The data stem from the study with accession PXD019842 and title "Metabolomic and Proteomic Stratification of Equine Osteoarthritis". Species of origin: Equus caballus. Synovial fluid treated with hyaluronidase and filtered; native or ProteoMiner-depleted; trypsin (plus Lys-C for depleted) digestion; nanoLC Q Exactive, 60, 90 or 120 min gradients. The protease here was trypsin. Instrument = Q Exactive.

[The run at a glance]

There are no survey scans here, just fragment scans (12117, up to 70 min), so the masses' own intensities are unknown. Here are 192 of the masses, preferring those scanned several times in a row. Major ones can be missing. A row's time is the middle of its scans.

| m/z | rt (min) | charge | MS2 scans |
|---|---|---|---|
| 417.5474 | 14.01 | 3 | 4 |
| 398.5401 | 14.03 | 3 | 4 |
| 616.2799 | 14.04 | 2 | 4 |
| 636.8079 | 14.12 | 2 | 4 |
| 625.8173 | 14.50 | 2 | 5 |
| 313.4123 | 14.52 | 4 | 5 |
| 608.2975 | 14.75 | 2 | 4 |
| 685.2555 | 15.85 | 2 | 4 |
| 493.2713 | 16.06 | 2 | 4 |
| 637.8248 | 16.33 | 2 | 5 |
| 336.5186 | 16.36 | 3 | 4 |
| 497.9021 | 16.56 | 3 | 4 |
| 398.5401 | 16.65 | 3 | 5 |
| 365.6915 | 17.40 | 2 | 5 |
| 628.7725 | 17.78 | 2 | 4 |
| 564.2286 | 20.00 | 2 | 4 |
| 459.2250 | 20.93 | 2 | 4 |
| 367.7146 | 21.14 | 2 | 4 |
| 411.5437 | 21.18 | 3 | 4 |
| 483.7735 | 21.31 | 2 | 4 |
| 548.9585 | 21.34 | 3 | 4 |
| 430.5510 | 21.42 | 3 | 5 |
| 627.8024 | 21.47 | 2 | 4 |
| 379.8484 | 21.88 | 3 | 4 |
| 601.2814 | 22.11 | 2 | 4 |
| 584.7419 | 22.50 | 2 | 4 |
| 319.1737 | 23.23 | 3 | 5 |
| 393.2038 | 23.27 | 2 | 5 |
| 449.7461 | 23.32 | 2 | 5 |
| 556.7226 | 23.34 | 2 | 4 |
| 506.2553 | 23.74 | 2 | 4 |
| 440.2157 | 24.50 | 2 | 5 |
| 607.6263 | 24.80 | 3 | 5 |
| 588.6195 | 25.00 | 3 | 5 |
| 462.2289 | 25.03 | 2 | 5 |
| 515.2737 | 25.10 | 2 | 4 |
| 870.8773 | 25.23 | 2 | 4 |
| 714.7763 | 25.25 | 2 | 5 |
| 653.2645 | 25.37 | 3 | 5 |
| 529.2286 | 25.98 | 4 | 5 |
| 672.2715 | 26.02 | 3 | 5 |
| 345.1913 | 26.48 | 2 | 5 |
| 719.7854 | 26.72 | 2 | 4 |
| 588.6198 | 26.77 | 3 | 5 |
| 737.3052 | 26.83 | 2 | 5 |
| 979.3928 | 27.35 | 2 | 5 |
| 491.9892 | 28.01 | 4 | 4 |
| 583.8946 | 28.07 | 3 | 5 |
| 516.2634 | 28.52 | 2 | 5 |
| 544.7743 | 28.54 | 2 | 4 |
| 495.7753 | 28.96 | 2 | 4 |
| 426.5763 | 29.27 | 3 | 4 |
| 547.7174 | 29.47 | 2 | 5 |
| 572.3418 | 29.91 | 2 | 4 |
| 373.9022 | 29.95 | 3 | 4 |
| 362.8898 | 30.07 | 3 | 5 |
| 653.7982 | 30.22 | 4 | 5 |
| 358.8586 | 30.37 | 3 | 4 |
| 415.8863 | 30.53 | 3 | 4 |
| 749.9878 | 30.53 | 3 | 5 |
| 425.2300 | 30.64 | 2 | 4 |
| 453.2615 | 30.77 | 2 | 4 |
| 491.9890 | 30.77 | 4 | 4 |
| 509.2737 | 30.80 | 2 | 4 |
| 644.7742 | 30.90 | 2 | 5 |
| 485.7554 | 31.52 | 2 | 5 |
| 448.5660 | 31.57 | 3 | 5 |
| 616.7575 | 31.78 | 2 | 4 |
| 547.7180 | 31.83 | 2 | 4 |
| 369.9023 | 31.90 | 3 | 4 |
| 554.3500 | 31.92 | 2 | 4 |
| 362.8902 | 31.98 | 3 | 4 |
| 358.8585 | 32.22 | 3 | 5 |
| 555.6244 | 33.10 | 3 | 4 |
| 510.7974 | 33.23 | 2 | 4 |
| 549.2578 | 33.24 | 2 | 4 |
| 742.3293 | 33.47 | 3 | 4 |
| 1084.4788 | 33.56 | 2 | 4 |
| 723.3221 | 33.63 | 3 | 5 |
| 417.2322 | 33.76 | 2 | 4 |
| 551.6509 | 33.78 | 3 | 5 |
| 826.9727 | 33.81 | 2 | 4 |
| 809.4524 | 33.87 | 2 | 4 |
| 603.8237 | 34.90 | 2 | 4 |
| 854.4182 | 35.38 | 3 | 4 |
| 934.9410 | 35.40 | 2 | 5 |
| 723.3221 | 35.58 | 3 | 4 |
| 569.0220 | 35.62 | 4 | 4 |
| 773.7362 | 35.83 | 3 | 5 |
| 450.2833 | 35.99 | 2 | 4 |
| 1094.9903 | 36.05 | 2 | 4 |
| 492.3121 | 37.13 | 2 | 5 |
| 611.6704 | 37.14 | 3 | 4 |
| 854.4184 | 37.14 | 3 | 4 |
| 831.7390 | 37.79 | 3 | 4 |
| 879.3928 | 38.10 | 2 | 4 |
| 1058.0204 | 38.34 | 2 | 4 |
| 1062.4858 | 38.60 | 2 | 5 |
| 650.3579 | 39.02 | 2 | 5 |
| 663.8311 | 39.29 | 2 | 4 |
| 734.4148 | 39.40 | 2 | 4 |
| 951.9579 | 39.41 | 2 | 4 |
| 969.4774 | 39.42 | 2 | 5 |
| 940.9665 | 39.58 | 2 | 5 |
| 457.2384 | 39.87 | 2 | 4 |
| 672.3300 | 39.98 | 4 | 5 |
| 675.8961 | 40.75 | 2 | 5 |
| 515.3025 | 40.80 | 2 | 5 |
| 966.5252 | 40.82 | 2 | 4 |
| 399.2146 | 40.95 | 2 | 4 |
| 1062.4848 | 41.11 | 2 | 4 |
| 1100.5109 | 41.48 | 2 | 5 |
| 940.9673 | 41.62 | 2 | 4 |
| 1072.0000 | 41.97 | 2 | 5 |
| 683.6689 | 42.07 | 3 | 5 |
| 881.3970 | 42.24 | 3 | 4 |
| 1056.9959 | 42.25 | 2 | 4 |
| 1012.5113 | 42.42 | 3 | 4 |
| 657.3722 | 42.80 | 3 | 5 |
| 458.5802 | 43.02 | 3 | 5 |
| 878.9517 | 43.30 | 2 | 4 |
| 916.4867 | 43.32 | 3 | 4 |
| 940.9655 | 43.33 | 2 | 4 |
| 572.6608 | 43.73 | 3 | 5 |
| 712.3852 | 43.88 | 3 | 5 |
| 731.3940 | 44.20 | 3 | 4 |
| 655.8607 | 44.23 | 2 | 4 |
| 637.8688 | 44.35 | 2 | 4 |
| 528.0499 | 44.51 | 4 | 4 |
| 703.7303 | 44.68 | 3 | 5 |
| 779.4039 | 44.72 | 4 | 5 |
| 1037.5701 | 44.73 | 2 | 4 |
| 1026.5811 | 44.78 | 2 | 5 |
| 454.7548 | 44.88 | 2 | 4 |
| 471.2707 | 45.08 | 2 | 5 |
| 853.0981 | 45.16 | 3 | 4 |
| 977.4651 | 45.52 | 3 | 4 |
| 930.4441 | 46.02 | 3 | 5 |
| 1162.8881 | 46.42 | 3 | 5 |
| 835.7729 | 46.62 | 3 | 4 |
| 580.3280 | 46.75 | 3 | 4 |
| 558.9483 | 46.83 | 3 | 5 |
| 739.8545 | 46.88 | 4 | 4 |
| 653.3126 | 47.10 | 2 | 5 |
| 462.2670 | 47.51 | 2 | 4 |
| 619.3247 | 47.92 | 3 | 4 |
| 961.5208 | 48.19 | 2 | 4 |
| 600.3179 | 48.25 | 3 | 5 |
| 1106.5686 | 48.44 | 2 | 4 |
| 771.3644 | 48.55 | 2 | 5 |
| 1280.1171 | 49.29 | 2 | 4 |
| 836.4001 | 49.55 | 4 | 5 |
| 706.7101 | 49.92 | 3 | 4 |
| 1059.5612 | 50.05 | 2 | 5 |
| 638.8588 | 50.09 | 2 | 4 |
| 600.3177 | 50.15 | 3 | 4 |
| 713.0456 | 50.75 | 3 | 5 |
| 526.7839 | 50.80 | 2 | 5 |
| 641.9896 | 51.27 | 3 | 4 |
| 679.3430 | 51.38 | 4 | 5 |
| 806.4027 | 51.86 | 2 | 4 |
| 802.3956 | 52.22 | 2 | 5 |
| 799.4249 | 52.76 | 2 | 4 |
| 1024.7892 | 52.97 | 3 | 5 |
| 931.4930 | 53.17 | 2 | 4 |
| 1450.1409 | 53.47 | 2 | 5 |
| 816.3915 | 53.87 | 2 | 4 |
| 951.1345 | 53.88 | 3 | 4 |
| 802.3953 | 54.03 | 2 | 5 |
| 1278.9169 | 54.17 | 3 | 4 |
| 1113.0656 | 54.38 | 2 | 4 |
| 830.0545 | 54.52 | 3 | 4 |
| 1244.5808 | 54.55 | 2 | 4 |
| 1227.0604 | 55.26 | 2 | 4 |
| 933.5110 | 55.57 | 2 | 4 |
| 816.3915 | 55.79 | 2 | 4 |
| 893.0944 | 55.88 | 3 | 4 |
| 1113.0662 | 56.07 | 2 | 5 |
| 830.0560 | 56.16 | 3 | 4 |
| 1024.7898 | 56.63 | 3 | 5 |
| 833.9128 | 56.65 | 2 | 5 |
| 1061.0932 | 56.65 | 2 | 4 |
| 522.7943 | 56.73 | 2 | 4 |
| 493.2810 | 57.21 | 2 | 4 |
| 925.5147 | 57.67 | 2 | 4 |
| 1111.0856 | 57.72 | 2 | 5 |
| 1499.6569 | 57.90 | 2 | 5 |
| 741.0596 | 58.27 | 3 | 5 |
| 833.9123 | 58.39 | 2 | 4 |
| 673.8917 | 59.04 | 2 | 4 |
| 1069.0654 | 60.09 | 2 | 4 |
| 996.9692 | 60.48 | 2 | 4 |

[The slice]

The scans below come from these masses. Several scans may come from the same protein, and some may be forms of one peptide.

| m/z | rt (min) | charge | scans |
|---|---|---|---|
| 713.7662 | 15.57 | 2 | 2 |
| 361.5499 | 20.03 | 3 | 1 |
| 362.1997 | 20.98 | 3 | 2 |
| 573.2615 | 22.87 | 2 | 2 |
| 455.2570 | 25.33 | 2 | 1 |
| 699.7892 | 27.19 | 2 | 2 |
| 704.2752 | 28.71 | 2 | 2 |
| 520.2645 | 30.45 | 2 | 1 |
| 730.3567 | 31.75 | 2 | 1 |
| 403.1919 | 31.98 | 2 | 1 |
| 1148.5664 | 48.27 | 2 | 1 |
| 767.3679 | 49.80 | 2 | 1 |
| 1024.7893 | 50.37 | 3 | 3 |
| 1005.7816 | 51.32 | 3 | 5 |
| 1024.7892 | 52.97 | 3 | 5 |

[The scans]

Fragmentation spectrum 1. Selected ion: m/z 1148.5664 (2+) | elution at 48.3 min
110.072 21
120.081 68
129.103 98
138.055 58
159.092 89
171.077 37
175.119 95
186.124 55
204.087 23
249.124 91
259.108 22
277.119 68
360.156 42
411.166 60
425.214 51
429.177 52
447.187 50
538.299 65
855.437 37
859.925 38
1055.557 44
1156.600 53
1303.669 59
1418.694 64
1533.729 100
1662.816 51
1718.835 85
Best hit: EFTSLGKDDFTSLSMVLYSR - 0.99
Protein: Vitamin D-binding protein (GC, F6T0P6)
Peak identities:
- y1, 175.12
- y3, 425.21
- y4, 538.30
- y7, 855.44
- y9, 1055.56
- y10, 1156.60
- y11, 1303.67
- y12, 1418.69
- y13, 1533.73
- y15, 1718.84
- y15^2, 859.93
- b2, 277.12
- b2-H2O, 259.11
- b3-H2O, 360.16
- b4-H2O, 447.19
- a2, 249.12
- internal-GK, 186.12
- imm(F), 120.08

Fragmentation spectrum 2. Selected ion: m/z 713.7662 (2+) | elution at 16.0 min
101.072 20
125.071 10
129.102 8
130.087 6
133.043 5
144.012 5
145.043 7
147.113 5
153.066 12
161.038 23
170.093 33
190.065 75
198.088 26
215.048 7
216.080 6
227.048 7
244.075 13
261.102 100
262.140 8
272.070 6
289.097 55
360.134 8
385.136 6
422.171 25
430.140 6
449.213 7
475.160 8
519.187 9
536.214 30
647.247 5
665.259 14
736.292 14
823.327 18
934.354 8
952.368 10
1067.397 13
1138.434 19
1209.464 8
Best hit: [+57.0215]-C[+57.0215]AADESAENC[+57.0215]DK - 0.75; another sequence or form - 0.25
Protein: Albumin (ALB, P35747), if the peptide is right
Peak identities:
- y1, 147.11
- y2, 262.14
- y3, 422.17
- y4, 536.21
- y5, 665.26
- y6, 736.29
- y7, 823.33
- y8, 952.37
- y9, 1067.40
- y10, 1138.43
- y11, 1209.46
- b2, 289.10
- b3, 360.13
- b4, 475.16
- y1-H2O, 129.10
- y1-NH3, 130.09
- y4-NH3, 519.19
- y5-H2O, 647.25
- y8-H2O, 934.35
- a1, 190.07
- a2, 261.10
- imm(C(cam)), 133.04

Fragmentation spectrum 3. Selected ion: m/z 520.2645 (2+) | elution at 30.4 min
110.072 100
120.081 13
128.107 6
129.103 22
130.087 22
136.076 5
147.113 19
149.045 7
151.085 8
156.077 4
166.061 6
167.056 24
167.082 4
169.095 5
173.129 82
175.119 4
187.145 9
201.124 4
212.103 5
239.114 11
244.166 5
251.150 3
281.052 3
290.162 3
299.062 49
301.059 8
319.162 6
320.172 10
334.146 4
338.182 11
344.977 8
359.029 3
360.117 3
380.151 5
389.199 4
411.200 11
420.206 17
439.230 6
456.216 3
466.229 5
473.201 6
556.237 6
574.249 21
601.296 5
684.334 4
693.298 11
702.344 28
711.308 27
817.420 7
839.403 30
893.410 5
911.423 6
Best hit: unidentified

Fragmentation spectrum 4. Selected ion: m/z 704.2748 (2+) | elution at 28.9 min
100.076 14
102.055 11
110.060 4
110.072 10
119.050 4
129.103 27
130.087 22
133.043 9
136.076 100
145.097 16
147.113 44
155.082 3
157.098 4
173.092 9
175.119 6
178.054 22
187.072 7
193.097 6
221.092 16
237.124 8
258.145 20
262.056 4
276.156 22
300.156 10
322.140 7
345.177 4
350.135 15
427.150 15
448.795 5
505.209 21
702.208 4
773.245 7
Best hit: ATYGELADC[+57.0215]C[+47.9847]EK - 0.90
Protein: Albumin (ALB, P35747)
Peak identities:
- y1, 147.11
- y2, 276.16
- y3, 427.15
- y5, 702.21
- y6, 773.25
- b2, 173.09
- y1-H2O, 129.10
- y1-NH3, 130.09
- y2-H2O, 258.15
- b2-H2O, 155.08
- a2, 145.10
- internal-GE, 187.07
- internal-YG-CO, 193.10
- internal-YG, 221.09
- internal-GEL, 300.16
- internal-TYG, 322.14
- internal-YGE, 350.14
- imm(E), 102.06
- imm(C(cam)), 133.04
- imm(Y), 136.08

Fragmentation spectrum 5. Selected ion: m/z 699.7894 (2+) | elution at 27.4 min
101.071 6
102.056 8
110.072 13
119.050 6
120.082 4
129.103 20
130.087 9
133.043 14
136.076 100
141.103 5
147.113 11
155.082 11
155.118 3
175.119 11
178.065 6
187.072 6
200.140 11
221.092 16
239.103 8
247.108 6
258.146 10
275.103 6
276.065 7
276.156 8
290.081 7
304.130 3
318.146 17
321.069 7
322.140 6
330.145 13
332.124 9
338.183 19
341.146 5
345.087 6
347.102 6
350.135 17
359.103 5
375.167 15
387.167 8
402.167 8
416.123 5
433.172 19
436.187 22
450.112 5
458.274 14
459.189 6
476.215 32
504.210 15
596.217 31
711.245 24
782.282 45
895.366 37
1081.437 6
Best hit: AT[-18.0106]YGELADC[+57.0215]C[+57.0215]EK - 0.85; another sequence or form - 0.15
Protein: Albumin (ALB, P35747)
Peak identities:
- y1, 147.11
- y2, 276.16
- y3, 436.19
- y4, 596.22
- y5, 711.25
- y6, 782.28
- y7, 895.37
- y9, 1081.44
- b2, 155.08
- b3, 318.15
- b4, 375.17
- b5, 504.21
- y1-H2O, 129.10
- y1-NH3, 130.09
- y2-H2O, 258.15
- a5, 476.22
- internal-GE, 187.07
- internal-YG, 221.09
- internal-T[-18.0106]Y, 247.11
- internal-DC[+57.0215], 276.07
- internal-C[+57.0215]E, 290.08
- internal-T[-18.0106]YG, 304.13
- internal-C[+57.0215]C[+57.0215], 321.07
- internal-YGE-H2O, 332.12
- internal-ADC[+57.0215], 347.10
- internal-YGE, 350.14
- internal-T[-18.0106]YGE, 433.17
- internal-C[+57.0215]C[+57.0215]E, 450.11
- imm(E), 102.06
- imm(C(cam)), 133.04
- imm(Y), 136.08

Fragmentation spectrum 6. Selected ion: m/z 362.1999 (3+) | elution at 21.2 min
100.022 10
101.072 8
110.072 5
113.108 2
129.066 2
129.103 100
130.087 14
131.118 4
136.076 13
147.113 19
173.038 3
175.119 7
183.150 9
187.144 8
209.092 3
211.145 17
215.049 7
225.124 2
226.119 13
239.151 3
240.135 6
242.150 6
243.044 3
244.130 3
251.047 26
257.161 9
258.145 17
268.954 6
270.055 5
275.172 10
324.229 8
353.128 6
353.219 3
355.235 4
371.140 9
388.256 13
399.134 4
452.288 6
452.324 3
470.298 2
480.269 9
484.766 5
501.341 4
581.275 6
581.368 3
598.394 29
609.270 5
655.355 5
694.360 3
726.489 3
Best hit: none found

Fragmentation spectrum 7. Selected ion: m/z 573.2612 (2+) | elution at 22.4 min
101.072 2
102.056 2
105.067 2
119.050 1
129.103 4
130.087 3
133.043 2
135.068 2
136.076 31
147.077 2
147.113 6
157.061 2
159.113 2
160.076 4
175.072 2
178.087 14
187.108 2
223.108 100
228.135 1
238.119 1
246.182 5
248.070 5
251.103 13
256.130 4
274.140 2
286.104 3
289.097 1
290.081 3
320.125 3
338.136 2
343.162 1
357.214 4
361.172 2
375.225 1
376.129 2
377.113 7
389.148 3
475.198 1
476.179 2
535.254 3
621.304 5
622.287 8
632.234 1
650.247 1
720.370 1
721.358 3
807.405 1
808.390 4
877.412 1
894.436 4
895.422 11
Best hit: SYSSVSC[+57.0215]Q[+0.9840]VK - 0.99
Protein: Immmunoglobulin lambda light chain variable region (IGL, A0A0A1E6K4)
Peak identities:
- y1, 147.11
- y2, 246.18
- y3, 375.23
- y4, 535.25
- y5, 622.29
- y6, 721.36
- y7, 808.39
- y8, 895.42
- b2, 251.10
- b3, 338.14
- y1-H2O, 129.10
- y1-NH3, 130.09
- y3-H2O, 357.21
- y8-H2O, 877.41
- b3-H2O, 320.13
- a2, 223.11
- internal-SS-CO, 147.08
- internal-SS-H2O, 157.06
- internal-SV-CO, 159.11
- internal-SS, 175.07
- internal-SV, 187.11
- internal-SC[+57.0215], 248.07
- internal-SSV-H2O, 256.13
- internal-SSV, 274.14
- internal-C[+57.0215]Q[+0.9840], 290.08
- internal-SSVS, 361.17
- internal-SC[+57.0215]Q[+0.9840], 377.11
- internal-C[+57.0215]Q[+0.9840]V, 389.15
- internal-VSC[+57.0215]Q[+0.9840], 476.18
- imm(C(cam)), 133.04
- imm(Y), 136.08

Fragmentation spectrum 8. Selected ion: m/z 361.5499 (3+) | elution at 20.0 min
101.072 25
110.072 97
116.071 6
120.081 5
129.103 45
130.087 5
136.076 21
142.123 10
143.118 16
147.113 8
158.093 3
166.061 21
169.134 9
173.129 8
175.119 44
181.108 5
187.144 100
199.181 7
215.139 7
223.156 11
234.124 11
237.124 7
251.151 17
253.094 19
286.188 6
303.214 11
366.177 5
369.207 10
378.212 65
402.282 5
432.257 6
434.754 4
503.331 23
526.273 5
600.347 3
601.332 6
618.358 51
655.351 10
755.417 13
Best hit: TLIHDTVKR - 0.99
Protein: Immmunoglobulin lambda light chain variable region (IGL, A0A0A1E567)
Peak identities:
- y1, 175.12
- y2, 303.21
- y3, 402.28
- y4, 503.33
- y5, 618.36
- y6, 755.42
- y6^2, 378.21
- y7^2, 434.75
- b2, 215.14
- y1-NH3, 158.09
- y2-NH3, 286.19
- y5-H2O, 600.35
- y5-NH3, 601.33
- y6-H2O^2, 369.21
- a2, 187.14
- internal-IH-CO, 223.16
- internal-IH, 251.15
- internal-HD, 253.09
- internal-IHD, 366.18
- imm(H), 110.07

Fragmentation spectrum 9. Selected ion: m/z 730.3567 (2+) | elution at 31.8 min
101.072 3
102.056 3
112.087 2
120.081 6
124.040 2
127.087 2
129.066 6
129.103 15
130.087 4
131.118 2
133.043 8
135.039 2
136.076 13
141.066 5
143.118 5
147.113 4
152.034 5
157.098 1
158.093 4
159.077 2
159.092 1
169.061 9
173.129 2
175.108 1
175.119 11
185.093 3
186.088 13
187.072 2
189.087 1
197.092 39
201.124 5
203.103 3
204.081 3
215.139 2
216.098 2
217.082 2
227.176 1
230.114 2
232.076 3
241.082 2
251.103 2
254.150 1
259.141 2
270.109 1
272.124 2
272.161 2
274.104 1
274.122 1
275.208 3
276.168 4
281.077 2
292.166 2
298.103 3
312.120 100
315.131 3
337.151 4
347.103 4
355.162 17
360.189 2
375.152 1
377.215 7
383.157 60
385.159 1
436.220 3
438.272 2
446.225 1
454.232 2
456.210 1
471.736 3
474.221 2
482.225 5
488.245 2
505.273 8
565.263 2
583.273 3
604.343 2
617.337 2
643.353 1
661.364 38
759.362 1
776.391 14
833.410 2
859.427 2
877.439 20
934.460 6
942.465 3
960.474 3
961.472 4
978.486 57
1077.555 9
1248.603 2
Best hit: VN[-17.0265]DAVTTDGVQTTR - 0.75; another sequence or form - 0.25
Protein: Immmunoglobulin lambda light chain variable region (IGL, A0A0A1E6K4), if the peptide is right
Peak identities:
- y1, 175.12
- y2, 276.17
- y3, 377.22
- y4, 505.27
- y5, 604.34
- y6, 661.36
- y7, 776.39
- y8, 877.44
- y9, 978.49
- y10, 1077.56
- b2, 197.09
- b3, 312.12
- b4, 383.16
- b5, 482.23
- b6, 583.27
- y1-NH3, 158.09
- y2-NH3, 259.14
- y3-NH3, 360.19
- y4-NH3, 488.25
- y6-H2O, 643.35
- y7-NH3, 759.36
- y8-H2O, 859.43
- y9-H2O, 960.47
- b6-H2O, 565.26
- a4, 355.16
- a5, 454.23
- internal-GV-CO, 129.10
- internal-GV, 157.10
- internal-DA-CO, 159.08
- internal-VT-CO, 173.13
- internal-TT-CO, 175.11
- internal-TT-H2O, 185.09
- internal-DA, 187.07
- internal-TD-CO, 189.09
- internal-VT, 201.12
- internal-TT, 203.10
- internal-TD, 217.08
- internal-QT, 230.11
- internal-AVT-H2O, 254.15
- internal-DGV, 272.12
- internal-AVT, 272.16
- internal-TDG, 274.10
- internal-TTDG, 375.15
- imm(Q), 101.07
- imm(R-NH3), 112.09

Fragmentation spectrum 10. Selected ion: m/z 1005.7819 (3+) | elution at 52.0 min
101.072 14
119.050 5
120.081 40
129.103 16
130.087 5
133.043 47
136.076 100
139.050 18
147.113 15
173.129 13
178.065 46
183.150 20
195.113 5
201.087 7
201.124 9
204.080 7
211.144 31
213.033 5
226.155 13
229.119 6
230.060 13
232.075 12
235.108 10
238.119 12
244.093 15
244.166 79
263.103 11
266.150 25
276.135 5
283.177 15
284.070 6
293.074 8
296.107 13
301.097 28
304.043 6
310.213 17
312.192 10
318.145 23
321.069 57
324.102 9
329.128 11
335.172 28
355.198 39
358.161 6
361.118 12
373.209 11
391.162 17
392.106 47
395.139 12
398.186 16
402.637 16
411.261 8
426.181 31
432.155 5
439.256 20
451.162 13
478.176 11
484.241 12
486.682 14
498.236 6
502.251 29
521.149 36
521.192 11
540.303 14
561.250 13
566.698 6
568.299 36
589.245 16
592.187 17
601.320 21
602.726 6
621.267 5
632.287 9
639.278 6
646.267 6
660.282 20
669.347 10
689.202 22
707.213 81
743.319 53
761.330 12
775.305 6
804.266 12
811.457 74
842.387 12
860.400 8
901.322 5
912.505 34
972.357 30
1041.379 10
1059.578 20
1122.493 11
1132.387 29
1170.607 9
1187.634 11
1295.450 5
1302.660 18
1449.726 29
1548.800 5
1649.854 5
Best hit: C[+57.0215]C[+57.0215]AEADPPAC[+57.0215]YATVFDQFTPLVEEPK - 0.99
Protein: a variant or close relative of Albumin (ALB, P35747)
Peak identities:
- y1, 147.11
- y2, 244.17
- y3, 373.21
- y4, 502.25
- y5, 601.32
- y7, 811.46
- y8, 912.51
- y9, 1059.58
- y10, 1187.63
- y11, 1302.66
- y12, 1449.73
- y13, 1548.80
- y14, 1649.85
- b2, 321.07
- b3, 392.11
- b4, 521.15
- b5, 592.19
- b6, 707.21
- b7, 804.27
- b8, 901.32
- b9, 972.36
- b10, 1132.39
- b11, 1295.45
- y1-H2O, 129.10
- y1-NH3, 130.09
- y2-H2O, 226.16
- y3-H2O, 355.20
- y4-H2O, 484.24
- y10-NH3, 1170.61
- b6-H2O, 689.20
- a1, 133.04
- a2, 293.07
- internal-TV-CO, 173.13
- internal-PL-CO, 183.15
- internal-PP, 195.11
- internal-AE, 201.09
- internal-TV, 201.12
- internal-C[+57.0215]A-CO, 204.08
- internal-PL, 211.14
- internal-VE, 229.12
- internal-C[+57.0215]A, 232.08
- internal-YA, 235.11
- internal-DQ, 244.09
- internal-FD, 263.10
- internal-PPA, 266.15
- internal-QF, 276.14
- internal-C[+57.0215]Y-CO, 296.11
- internal-PLV, 310.21
- internal-TPL, 312.19
- internal-C[+57.0215]Y, 324.10
- internal-PAC[+57.0215], 329.13
- internal-VEE, 358.16
- internal-C[+57.0215]AE, 361.12
- internal-FDQ, 391.16
- internal-AC[+57.0215]Y, 395.14
- internal-TPLV, 411.26
- internal-PPAC[+57.0215], 426.18
- internal-C[+57.0215]AEA, 432.16
- internal-PLVE, 439.26
- internal-PLVEE, 568.30
- internal-PPAC[+57.0215]Y, 589.25
- internal-PPAC[+57.0215]YA, 660.28
- imm(Q), 101.07
- imm(F), 120.08
- imm(Y), 136.08

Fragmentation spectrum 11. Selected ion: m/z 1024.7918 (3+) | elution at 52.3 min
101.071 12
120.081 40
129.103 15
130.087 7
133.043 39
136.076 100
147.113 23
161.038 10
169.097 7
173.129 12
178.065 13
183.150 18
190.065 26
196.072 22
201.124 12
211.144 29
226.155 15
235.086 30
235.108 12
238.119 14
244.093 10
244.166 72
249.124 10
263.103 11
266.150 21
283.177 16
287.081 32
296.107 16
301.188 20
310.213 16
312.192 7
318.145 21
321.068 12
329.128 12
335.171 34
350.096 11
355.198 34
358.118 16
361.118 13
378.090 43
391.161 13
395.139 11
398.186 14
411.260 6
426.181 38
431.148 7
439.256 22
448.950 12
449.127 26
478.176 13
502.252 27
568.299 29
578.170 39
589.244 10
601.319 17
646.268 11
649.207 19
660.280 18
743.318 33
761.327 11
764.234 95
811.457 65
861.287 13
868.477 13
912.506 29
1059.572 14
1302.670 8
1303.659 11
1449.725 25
Compared with scan 10, the neutral mass is about 57.03 Da heavier. The peaks in common include scan 10's y2, y4, y5, y7, y8, y9, y11 and y12. Moved by the same mass: that scan's b2 to 378.09, b3 to 449.13, b4 to 578.17, b5 to 649.21, b6 to 764.23.
Best hit: [+57.0215]-C[+57.0215]C[+57.0215]AEADPPAC[+57.0215]YATVFDQFTPLVEEPK - 0.75; another sequence or form - 0.25
Protein: a variant or close relative of Albumin (ALB, P35747), if the peptide is right
Peak identities:
- y1, 147.11
- y2, 244.17
- y4, 502.25
- y5, 601.32
- y7, 811.46
- y8, 912.51
- y9, 1059.57
- y11, 1302.67
- y12, 1449.73
- b2, 378.09
- b3, 449.13
- b4, 578.17
- b5, 649.21
- b6, 764.23
- b7, 861.29
- y1-H2O, 129.10
- y1-NH3, 130.09
- y2-H2O, 226.16
- y3-H2O, 355.20
- a1, 190.07
- a2, 350.10
- internal-PA, 169.10
- internal-TV-CO, 173.13
- internal-PL-CO, 183.15
- internal-TV, 201.12
- internal-PL, 211.14
- internal-YA, 235.11
- internal-DQ, 244.09
- internal-FT, 249.12
- internal-FD, 263.10
- internal-PPA, 266.15
- internal-PLV, 310.21
- internal-TPL, 312.19
- internal-PAC[+57.0215], 329.13
- internal-C[+57.0215]AE, 361.12
- internal-FDQ, 391.16
- internal-AC[+57.0215]Y, 395.14
- internal-TPLV, 411.26
- internal-PPAC[+57.0215], 426.18
- internal-PLVE, 439.26
- internal-PLVEE, 568.30
- internal-PPAC[+57.0215]Y, 589.24
- internal-PPAC[+57.0215]YA, 660.28
- imm(Q), 101.07
- imm(F), 120.08
- imm(C(cam)), 133.04
- imm(Y), 136.08

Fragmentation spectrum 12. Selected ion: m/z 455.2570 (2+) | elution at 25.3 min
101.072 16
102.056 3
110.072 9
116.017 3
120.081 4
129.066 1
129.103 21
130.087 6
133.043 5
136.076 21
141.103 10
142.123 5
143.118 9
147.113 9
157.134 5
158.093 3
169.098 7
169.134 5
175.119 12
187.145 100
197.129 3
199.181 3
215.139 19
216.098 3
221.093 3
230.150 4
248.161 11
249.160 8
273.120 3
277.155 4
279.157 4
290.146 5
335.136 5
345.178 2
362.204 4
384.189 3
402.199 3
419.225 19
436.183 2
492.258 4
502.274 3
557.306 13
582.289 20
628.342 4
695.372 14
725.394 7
Best hit: TLIYGTNK - 0.85; another sequence or form - 0.15
Protein: a variant or close relative of Immmunoglobulin lambda light chain variable region (IGL, A0A0A1E6K4)
Peak identities:
- y1, 147.11
- y3, 362.20
- y4, 419.23
- y5, 582.29
- y6, 695.37
- b2, 215.14
- y1-H2O, 129.10
- y1-NH3, 130.09
- y3-NH3, 345.18
- y4-NH3, 402.20
- b2-H2O, 197.13
- a2, 187.15
- internal-TN, 216.10
- internal-YG, 221.09
- internal-IY-CO, 249.16
- internal-GTN, 273.12
- internal-IY, 277.16
- internal-YGTN, 436.18
- imm(Y), 136.08

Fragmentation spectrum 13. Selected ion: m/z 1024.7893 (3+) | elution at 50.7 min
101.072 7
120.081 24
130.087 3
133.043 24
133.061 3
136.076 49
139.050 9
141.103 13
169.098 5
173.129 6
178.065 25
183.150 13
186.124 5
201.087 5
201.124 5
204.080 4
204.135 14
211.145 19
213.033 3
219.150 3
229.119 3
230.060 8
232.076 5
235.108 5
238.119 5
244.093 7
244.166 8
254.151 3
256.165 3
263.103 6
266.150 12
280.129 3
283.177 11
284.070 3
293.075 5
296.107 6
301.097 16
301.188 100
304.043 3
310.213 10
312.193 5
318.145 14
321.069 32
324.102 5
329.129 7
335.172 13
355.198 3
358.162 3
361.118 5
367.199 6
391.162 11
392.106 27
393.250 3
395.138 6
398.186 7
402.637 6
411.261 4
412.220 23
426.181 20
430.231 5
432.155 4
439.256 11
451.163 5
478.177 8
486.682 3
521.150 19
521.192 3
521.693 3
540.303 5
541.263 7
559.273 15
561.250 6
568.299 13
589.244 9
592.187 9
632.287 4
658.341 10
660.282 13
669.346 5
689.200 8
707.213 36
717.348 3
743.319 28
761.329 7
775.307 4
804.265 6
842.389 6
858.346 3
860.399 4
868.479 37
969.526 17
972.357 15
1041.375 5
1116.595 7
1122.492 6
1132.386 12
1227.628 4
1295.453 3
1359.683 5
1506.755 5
Compared with scan 10, this peptide measures about 57.02 Da heavier. The peaks in common include that scan's b3, b4, b5, b6, b7, b9, b10 and b11. Shifted by that mass: scan 10's y1 to 204.14, y2 to 301.19, y3 to 430.23, y4 to 559.27, y5 to 658.34.
Best hit: C[+57.0215]C[+57.0215]AEADPPAC[+57.0215]YATVFDQFTPLVEEPK[+57.0215] - 0.75; another sequence or form - 0.25
Protein: a variant or close relative of Albumin (ALB, P35747), if the peptide is right
Peak identities:
- y1, 204.14
- y2, 301.19
- y3, 430.23
- y4, 559.27
- y5, 658.34
- y7, 868.48
- y8, 969.53
- y9, 1116.60
- y11, 1359.68
- y12, 1506.76
- b2, 321.07
- b3, 392.11
- b4, 521.15
- b5, 592.19
- b6, 707.21
- b7, 804.27
- b9, 972.36
- b10, 1132.39
- b11, 1295.45
- y1-H2O, 186.12
- y2-H2O, 283.18
- y3-H2O, 412.22
- y4-H2O, 541.26
- y10-NH3, 1227.63
- b6-H2O, 689.20
- a1, 133.04
- a2, 293.08
- internal-PA-CO, 141.10
- internal-PA, 169.10
- internal-TV-CO, 173.13
- internal-PL-CO, 183.15
- internal-AE, 201.09
- internal-TV, 201.12
- internal-C[+57.0215]A-CO, 204.08
- internal-PL, 211.15
- internal-VE, 229.12
- internal-C[+57.0215]A, 232.08
- internal-YA, 235.11
- internal-DQ, 244.09
- internal-FD, 263.10
- internal-PPA, 266.15
- internal-C[+57.0215]Y-CO, 296.11
- internal-PLV, 310.21
- internal-TPL, 312.19
- internal-C[+57.0215]Y, 324.10
- internal-PAC[+57.0215], 329.13
- internal-VEE, 358.16
- internal-C[+57.0215]AE, 361.12
- internal-FDQ, 391.16
- internal-AC[+57.0215]Y, 395.14
- internal-TPLV, 411.26
- internal-PPAC[+57.0215], 426.18
- internal-C[+57.0215]AEA, 432.16
- internal-PLVE, 439.26
- internal-PLVEE, 568.30
- internal-PPAC[+57.0215]Y, 589.24
- internal-PPAC[+57.0215]YA, 660.28
- imm(Q), 101.07
- imm(F), 120.08
- imm(Y), 136.08

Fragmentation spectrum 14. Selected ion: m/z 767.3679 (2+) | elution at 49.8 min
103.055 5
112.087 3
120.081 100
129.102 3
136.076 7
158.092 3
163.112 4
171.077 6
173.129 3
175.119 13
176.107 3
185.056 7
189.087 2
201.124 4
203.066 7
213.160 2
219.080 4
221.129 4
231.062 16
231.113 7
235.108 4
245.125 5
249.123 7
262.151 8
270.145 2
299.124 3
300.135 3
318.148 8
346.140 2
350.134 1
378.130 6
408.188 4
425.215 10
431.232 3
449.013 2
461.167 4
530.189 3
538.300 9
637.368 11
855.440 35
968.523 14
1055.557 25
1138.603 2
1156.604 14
Against scan 1, the neutral mass is about 762.40 Da lighter. The peaks in common include that scan's y1, y3, y4, y7, y9 and y10.
Best hit: DDFTSLSMVLYSR - 0.99
Protein: Vitamin D-binding protein (GC, F6T0P6)
Peak identities:
- y1, 175.12
- y2, 262.15
- y3, 425.22
- y4, 538.30
- y5, 637.37
- y7, 855.44
- y8, 968.52
- y9, 1055.56
- y10, 1156.60
- b2, 231.06
- b3, 378.13
- y1-NH3, 158.09
- y2-NH3, 245.13
- y3-NH3, 408.19
- y10-H2O, 1138.60
- b4-H2O, 461.17
- a2, 203.07
- a3, 350.13
- internal-TS-H2O, 171.08
- internal-SL-CO, 173.13
- internal-TS, 189.09
- internal-SL, 201.12
- internal-VL, 213.16
- internal-SM, 219.08
- internal-FT-CO, 221.13
- internal-FT-H2O, 231.11
- internal-FT, 249.12
- internal-SMV, 318.15
- internal-LSMV, 431.23
- imm(R-NH3), 112.09
- imm(F), 120.08
- imm(Y), 136.08

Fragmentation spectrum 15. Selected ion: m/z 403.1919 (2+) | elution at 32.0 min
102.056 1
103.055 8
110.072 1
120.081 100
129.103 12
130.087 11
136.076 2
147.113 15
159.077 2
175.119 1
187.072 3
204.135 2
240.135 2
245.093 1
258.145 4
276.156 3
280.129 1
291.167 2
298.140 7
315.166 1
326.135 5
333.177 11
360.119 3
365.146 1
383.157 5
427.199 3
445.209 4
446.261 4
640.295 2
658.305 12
Best hit: FN[-17.0265]DLGEK - 0.75; another sequence or form - 0.25
Protein: Albumin (ALB, P35747), if the peptide is right
Peak identities:
- y1, 147.11
- y2, 276.16
- y3, 333.18
- y4, 446.26
- y6, 658.31
- b2, 245.09
- b3, 360.12
- y1-H2O, 129.10
- y1-NH3, 130.09
- y2-H2O, 258.15
- y3-H2O, 315.17
- y6-H2O, 640.30
- internal-GE-CO, 159.08
- internal-GE, 187.07
- internal-N[-17.0265]DL, 326.14
- internal-N[-17.0265]DLG, 383.16
- imm(E), 102.06
- imm(F), 120.08

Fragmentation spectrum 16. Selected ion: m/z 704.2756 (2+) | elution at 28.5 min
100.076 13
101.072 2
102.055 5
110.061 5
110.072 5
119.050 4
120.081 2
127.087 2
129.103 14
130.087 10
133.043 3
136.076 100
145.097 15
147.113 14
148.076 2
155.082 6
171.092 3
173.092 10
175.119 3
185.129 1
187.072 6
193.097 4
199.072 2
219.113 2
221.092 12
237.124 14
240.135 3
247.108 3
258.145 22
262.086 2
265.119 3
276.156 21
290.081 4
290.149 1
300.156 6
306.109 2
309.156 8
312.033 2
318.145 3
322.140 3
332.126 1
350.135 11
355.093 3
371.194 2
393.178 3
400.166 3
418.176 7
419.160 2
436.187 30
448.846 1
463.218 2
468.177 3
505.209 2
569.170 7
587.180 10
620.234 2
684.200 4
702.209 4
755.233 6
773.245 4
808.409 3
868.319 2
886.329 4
Same precursor as scan 4 and at about the same time. A modification may sit on another residue here, which would move the fragments between the two sites. Recurring here: scan 4's b2, y1, y2, y5 and y6.
Best hit: ATYGELADC[+47.9847]C[+57.0215]EK - 0.90
Protein: Albumin (ALB, P35747)
Peak identities:
- y1, 147.11
- y2, 276.16
- y3, 436.19
- y4, 587.18
- y5, 702.21
- y6, 773.25
- y7, 886.33
- b2, 173.09
- b4, 393.18
- y1-H2O, 129.10
- y1-NH3, 130.09
- y2-H2O, 258.15
- y3-H2O, 418.18
- y3-NH3, 419.16
- y4-H2O, 569.17
- y5-H2O, 684.20
- y6-H2O, 755.23
- y7-H2O, 868.32
- b2-H2O, 155.08
- b3-H2O, 318.15
- a2, 145.10
- internal-LA, 185.13
- internal-GE, 187.07
- internal-YG-CO, 193.10
- internal-YG, 221.09
- internal-TY-CO, 237.12
- internal-TY-H2O, 247.11
- internal-C[+57.0215]E-CO, 262.09
- internal-TY, 265.12
- internal-C[+57.0215]E, 290.08
- internal-GEL, 300.16
- internal-C[+47.9847]C[+57.0215], 312.03
- internal-TYG, 322.14
- internal-YGE-H2O, 332.13
- internal-YGE, 350.14
- internal-GELA, 371.19
- internal-YGEL, 463.22
- imm(E), 102.06
- imm(C(cam)), 133.04
- imm(Y), 136.08

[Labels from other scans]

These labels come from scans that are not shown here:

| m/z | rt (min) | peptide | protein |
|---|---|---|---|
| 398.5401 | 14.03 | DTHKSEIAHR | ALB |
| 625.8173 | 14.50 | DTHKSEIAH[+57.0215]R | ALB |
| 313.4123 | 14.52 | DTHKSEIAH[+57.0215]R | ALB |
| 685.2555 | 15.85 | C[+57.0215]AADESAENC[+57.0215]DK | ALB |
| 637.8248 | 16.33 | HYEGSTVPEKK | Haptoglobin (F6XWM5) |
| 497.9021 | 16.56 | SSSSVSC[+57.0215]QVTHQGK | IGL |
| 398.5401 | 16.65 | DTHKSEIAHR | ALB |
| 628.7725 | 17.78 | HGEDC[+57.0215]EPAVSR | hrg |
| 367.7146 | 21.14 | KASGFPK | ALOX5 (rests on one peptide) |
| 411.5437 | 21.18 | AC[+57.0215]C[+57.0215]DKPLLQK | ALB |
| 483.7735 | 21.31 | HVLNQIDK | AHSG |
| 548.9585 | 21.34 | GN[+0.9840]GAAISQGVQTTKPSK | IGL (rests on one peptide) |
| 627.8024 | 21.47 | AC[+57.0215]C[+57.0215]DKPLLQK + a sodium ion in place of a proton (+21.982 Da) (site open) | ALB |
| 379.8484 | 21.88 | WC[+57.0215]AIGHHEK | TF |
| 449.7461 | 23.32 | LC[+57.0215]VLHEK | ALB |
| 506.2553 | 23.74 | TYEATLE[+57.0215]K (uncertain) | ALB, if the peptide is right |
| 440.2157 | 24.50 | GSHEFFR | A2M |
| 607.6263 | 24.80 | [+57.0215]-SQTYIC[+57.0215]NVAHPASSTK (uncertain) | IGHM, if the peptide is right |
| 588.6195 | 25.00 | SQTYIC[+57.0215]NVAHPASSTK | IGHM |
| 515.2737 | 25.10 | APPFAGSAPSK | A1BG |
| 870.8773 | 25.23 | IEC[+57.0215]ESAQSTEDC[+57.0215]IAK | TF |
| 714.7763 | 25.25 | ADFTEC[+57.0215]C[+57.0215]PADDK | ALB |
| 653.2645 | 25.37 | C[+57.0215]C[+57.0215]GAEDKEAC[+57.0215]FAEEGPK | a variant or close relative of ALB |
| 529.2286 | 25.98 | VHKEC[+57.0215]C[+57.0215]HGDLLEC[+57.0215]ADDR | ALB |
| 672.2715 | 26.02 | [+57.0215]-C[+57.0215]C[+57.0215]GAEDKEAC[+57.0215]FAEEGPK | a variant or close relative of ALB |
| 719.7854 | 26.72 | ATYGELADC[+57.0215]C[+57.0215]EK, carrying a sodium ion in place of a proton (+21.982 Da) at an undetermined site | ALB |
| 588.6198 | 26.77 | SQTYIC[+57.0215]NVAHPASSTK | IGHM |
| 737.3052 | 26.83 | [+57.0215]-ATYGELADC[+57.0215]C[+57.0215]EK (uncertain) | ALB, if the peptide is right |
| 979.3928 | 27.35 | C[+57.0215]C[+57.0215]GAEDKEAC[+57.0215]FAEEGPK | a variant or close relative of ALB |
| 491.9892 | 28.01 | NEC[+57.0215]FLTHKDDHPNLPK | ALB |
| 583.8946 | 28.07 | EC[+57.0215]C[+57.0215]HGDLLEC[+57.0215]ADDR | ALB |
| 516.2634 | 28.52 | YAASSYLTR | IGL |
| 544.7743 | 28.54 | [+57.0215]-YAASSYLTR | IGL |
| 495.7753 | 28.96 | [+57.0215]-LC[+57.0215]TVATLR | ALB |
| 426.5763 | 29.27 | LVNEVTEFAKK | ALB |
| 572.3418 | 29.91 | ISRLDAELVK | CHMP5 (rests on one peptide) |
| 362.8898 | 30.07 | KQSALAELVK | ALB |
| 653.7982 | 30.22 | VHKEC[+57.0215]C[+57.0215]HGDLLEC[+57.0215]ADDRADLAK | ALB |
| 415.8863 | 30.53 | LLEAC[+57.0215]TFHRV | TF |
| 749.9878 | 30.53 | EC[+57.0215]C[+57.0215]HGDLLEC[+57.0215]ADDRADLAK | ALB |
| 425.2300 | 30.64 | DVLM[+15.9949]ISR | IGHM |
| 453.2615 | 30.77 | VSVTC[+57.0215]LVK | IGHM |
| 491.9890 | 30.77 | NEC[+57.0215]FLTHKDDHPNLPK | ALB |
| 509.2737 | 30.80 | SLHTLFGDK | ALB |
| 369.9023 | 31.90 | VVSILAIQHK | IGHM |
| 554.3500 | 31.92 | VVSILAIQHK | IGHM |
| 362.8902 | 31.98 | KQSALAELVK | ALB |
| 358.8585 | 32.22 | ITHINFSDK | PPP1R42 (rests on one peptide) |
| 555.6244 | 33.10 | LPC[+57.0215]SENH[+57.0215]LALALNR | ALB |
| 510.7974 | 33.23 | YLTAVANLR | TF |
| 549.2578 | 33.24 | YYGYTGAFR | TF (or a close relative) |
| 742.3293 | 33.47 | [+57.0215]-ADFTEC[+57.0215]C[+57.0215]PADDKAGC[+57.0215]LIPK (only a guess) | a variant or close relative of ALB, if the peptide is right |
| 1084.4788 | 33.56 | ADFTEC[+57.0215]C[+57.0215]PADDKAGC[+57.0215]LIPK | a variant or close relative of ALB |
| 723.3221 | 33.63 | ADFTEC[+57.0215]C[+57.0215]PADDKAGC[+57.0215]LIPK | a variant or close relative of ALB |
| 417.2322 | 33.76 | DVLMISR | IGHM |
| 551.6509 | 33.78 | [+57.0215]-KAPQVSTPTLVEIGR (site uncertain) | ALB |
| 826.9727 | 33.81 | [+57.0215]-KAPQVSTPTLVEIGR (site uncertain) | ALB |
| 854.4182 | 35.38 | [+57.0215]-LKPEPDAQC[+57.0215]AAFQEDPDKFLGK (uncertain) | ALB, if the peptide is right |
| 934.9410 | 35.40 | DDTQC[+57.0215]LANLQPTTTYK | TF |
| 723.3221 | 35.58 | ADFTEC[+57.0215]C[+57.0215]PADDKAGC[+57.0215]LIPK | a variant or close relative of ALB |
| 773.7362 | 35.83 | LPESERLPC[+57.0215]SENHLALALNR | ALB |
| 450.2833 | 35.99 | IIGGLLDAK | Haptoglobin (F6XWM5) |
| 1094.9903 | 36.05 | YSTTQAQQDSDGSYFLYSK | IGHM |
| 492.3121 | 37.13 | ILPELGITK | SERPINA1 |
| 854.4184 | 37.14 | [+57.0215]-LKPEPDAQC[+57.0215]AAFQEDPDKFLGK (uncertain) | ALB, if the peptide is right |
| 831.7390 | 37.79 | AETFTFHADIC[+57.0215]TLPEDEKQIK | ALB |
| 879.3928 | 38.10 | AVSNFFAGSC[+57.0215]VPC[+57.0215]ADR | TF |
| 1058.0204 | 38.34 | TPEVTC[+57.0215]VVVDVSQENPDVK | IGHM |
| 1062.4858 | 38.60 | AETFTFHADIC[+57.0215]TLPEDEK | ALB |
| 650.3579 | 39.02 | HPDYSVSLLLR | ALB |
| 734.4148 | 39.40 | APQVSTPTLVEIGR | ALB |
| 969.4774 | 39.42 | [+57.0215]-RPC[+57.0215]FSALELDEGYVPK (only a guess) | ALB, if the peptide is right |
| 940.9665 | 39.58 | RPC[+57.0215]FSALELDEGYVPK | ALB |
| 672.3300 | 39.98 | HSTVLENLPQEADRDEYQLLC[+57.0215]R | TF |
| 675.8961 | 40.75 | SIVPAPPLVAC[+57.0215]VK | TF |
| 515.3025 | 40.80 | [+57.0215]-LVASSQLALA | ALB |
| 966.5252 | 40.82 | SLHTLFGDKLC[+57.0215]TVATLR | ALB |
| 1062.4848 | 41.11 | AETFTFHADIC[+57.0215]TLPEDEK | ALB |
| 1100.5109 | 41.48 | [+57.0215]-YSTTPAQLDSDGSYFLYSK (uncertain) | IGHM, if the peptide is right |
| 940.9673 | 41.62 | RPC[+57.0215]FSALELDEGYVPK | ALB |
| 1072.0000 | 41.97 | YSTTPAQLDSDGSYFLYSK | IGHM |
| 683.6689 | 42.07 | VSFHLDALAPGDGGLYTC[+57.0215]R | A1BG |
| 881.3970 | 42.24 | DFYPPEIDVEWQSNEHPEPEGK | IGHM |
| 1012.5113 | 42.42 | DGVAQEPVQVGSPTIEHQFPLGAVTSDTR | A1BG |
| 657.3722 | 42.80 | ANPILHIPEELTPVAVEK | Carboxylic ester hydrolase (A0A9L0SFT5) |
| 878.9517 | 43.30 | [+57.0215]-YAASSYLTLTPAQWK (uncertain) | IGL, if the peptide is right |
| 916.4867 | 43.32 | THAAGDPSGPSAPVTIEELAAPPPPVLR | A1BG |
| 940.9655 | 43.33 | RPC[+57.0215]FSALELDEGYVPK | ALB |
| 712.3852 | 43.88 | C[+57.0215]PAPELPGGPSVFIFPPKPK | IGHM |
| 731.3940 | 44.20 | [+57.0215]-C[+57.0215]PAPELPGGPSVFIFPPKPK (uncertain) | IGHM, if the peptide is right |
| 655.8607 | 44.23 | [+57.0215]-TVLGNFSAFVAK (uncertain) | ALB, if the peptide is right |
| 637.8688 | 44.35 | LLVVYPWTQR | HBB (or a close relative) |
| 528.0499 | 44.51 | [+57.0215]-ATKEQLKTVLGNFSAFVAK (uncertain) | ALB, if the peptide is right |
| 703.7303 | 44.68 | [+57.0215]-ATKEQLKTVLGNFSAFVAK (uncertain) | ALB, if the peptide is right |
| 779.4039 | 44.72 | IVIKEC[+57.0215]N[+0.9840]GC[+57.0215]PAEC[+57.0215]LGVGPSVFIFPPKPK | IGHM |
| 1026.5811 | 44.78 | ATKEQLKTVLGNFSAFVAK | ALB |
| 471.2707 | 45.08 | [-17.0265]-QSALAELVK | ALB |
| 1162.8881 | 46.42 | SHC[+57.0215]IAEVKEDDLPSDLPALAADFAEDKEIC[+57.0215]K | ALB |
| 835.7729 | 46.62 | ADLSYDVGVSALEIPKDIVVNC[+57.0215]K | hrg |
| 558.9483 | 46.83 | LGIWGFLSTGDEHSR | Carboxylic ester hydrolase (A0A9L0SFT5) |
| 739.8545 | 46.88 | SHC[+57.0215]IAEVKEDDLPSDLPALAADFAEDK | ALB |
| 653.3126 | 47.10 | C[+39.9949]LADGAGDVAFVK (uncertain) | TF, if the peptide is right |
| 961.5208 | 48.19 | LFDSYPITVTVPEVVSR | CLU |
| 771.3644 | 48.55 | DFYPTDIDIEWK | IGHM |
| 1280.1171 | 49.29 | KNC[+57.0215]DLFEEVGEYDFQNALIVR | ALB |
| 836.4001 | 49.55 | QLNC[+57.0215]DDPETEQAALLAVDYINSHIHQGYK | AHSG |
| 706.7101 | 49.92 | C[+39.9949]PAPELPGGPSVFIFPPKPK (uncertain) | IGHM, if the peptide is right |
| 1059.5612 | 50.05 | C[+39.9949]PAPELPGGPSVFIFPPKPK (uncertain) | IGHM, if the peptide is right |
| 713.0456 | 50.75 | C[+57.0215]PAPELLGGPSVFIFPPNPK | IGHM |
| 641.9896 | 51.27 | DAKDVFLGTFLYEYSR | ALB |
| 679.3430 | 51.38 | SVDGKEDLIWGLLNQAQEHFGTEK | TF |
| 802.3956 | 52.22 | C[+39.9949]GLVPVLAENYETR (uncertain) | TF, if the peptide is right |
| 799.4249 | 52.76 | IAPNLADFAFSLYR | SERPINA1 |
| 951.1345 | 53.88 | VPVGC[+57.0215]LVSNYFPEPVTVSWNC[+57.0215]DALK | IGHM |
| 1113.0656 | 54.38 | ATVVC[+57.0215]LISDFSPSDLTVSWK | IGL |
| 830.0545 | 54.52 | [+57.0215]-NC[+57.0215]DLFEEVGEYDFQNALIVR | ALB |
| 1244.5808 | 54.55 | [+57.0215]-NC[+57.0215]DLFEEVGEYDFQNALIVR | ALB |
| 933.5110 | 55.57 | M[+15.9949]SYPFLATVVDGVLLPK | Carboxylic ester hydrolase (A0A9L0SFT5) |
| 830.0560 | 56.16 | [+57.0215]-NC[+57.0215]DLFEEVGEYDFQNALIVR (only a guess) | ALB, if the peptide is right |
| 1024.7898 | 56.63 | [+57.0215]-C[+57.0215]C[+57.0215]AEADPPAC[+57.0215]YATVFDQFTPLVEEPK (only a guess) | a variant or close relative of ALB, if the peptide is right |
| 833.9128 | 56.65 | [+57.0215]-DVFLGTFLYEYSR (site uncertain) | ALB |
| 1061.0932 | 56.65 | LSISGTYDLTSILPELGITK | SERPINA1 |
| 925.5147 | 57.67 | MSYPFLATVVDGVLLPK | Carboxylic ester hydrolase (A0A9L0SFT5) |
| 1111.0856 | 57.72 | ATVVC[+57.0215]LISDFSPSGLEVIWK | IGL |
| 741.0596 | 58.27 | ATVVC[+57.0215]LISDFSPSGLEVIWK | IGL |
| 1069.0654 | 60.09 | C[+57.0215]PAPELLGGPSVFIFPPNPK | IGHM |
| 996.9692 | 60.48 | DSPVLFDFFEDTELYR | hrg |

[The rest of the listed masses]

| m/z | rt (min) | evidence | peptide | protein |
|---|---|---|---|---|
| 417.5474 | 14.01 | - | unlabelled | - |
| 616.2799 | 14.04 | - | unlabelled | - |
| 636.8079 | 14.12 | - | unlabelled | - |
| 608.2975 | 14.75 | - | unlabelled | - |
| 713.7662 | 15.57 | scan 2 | [+57.0215]-C[+57.0215]AADESAENC[+57.0215]DK (uncertain) | ALB, if the peptide is right |
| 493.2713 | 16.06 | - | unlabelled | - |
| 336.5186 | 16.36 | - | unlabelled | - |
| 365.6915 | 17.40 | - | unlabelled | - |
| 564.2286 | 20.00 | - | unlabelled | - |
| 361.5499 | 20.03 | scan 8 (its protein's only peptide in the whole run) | TLIHDTVKR | IGL (rests on one peptide) |
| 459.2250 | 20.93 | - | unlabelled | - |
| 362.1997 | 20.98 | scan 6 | unlabelled | - |
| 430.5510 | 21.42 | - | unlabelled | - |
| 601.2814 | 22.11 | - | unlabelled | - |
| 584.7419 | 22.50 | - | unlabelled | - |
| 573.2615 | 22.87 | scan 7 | SYSSVSC[+57.0215]Q[+0.9840]VK | IGL |
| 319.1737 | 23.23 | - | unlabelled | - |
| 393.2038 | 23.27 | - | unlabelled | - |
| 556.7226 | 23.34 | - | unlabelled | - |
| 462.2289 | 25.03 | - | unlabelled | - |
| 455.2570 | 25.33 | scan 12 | TLIYGTNK | a variant or close relative of IGL |
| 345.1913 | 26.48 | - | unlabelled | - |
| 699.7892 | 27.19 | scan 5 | AT[-18.0106]YGELADC[+57.0215]C[+57.0215]EK | ALB |
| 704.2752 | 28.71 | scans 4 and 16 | ATYGELADC[+47.9847]C[+57.0215]EK | ALB |
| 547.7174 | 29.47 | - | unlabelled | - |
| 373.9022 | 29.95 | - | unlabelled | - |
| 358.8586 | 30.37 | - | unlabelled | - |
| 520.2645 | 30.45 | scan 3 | unlabelled | - |
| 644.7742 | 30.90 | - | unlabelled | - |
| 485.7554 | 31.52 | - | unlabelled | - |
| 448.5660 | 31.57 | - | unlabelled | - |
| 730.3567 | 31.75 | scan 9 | VN[-17.0265]DAVTTDGVQTTR (uncertain) | IGL, if the peptide is right |
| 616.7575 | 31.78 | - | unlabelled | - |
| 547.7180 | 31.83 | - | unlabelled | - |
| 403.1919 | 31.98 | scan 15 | FN[-17.0265]DLGEK (uncertain) | ALB, if the peptide is right |
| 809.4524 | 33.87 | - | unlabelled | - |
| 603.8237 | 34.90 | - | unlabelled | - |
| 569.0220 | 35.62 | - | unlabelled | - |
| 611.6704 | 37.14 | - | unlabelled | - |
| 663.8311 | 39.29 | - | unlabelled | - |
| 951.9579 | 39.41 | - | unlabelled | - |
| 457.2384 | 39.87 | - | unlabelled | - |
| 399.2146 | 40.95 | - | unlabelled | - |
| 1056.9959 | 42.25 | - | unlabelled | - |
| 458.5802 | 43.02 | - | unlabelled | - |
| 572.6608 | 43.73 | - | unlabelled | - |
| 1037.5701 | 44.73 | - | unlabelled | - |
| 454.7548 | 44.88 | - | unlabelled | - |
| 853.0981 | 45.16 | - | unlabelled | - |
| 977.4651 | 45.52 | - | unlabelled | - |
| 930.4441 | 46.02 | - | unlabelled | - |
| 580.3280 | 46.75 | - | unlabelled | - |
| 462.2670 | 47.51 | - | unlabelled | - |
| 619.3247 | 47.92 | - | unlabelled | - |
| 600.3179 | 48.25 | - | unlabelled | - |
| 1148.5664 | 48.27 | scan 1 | EFTSLGKDDFTSLSMVLYSR | Vitamin D-binding protein (F6T0P6) |
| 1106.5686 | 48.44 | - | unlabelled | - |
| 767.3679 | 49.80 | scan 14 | DDFTSLSMVLYSR | Vitamin D-binding protein (F6T0P6) |
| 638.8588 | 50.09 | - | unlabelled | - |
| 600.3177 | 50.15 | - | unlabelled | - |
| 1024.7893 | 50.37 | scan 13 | C[+57.0215]C[+57.0215]AEADPPAC[+57.0215]YATVFDQFTPLVEEPK[+57.0215] (uncertain) | a variant or close relative of ALB, if the peptide is right |
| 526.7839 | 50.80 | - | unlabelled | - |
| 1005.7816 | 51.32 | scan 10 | C[+57.0215]C[+57.0215]AEADPPAC[+57.0215]YATVFDQFTPLVEEPK | a variant or close relative of ALB |
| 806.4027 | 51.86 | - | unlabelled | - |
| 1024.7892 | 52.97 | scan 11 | [+57.0215]-C[+57.0215]C[+57.0215]AEADPPAC[+57.0215]YATVFDQFTPLVEEPK (uncertain) | a variant or close relative of ALB, if the peptide is right |
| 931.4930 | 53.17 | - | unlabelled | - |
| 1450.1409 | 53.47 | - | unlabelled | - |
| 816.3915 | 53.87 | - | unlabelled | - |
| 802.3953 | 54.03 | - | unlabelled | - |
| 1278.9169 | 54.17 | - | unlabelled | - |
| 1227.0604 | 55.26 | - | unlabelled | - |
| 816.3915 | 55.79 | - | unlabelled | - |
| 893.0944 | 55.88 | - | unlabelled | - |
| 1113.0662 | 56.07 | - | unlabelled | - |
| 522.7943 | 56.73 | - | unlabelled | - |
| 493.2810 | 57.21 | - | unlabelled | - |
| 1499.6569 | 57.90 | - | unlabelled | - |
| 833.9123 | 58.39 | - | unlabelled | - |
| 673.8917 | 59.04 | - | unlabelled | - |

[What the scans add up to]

- Scans 1 and 14: 2 peptides of Vitamin D-binding protein (GC, F6T0P6). These scans cover residues 45-64 of its 488 residues.
- Scans 4, 5, 10 and 16: 2 peptides of Albumin (ALB, P35747) or of its close relatives. Scans 2, 11, 13 and 15 may belong here too.
- Scans 7 and 12: 2 peptides of Immmunoglobulin lambda light chain variable region (IGL, A0A0A1E6K4) or of its close relatives. Scan 9 may belong here too.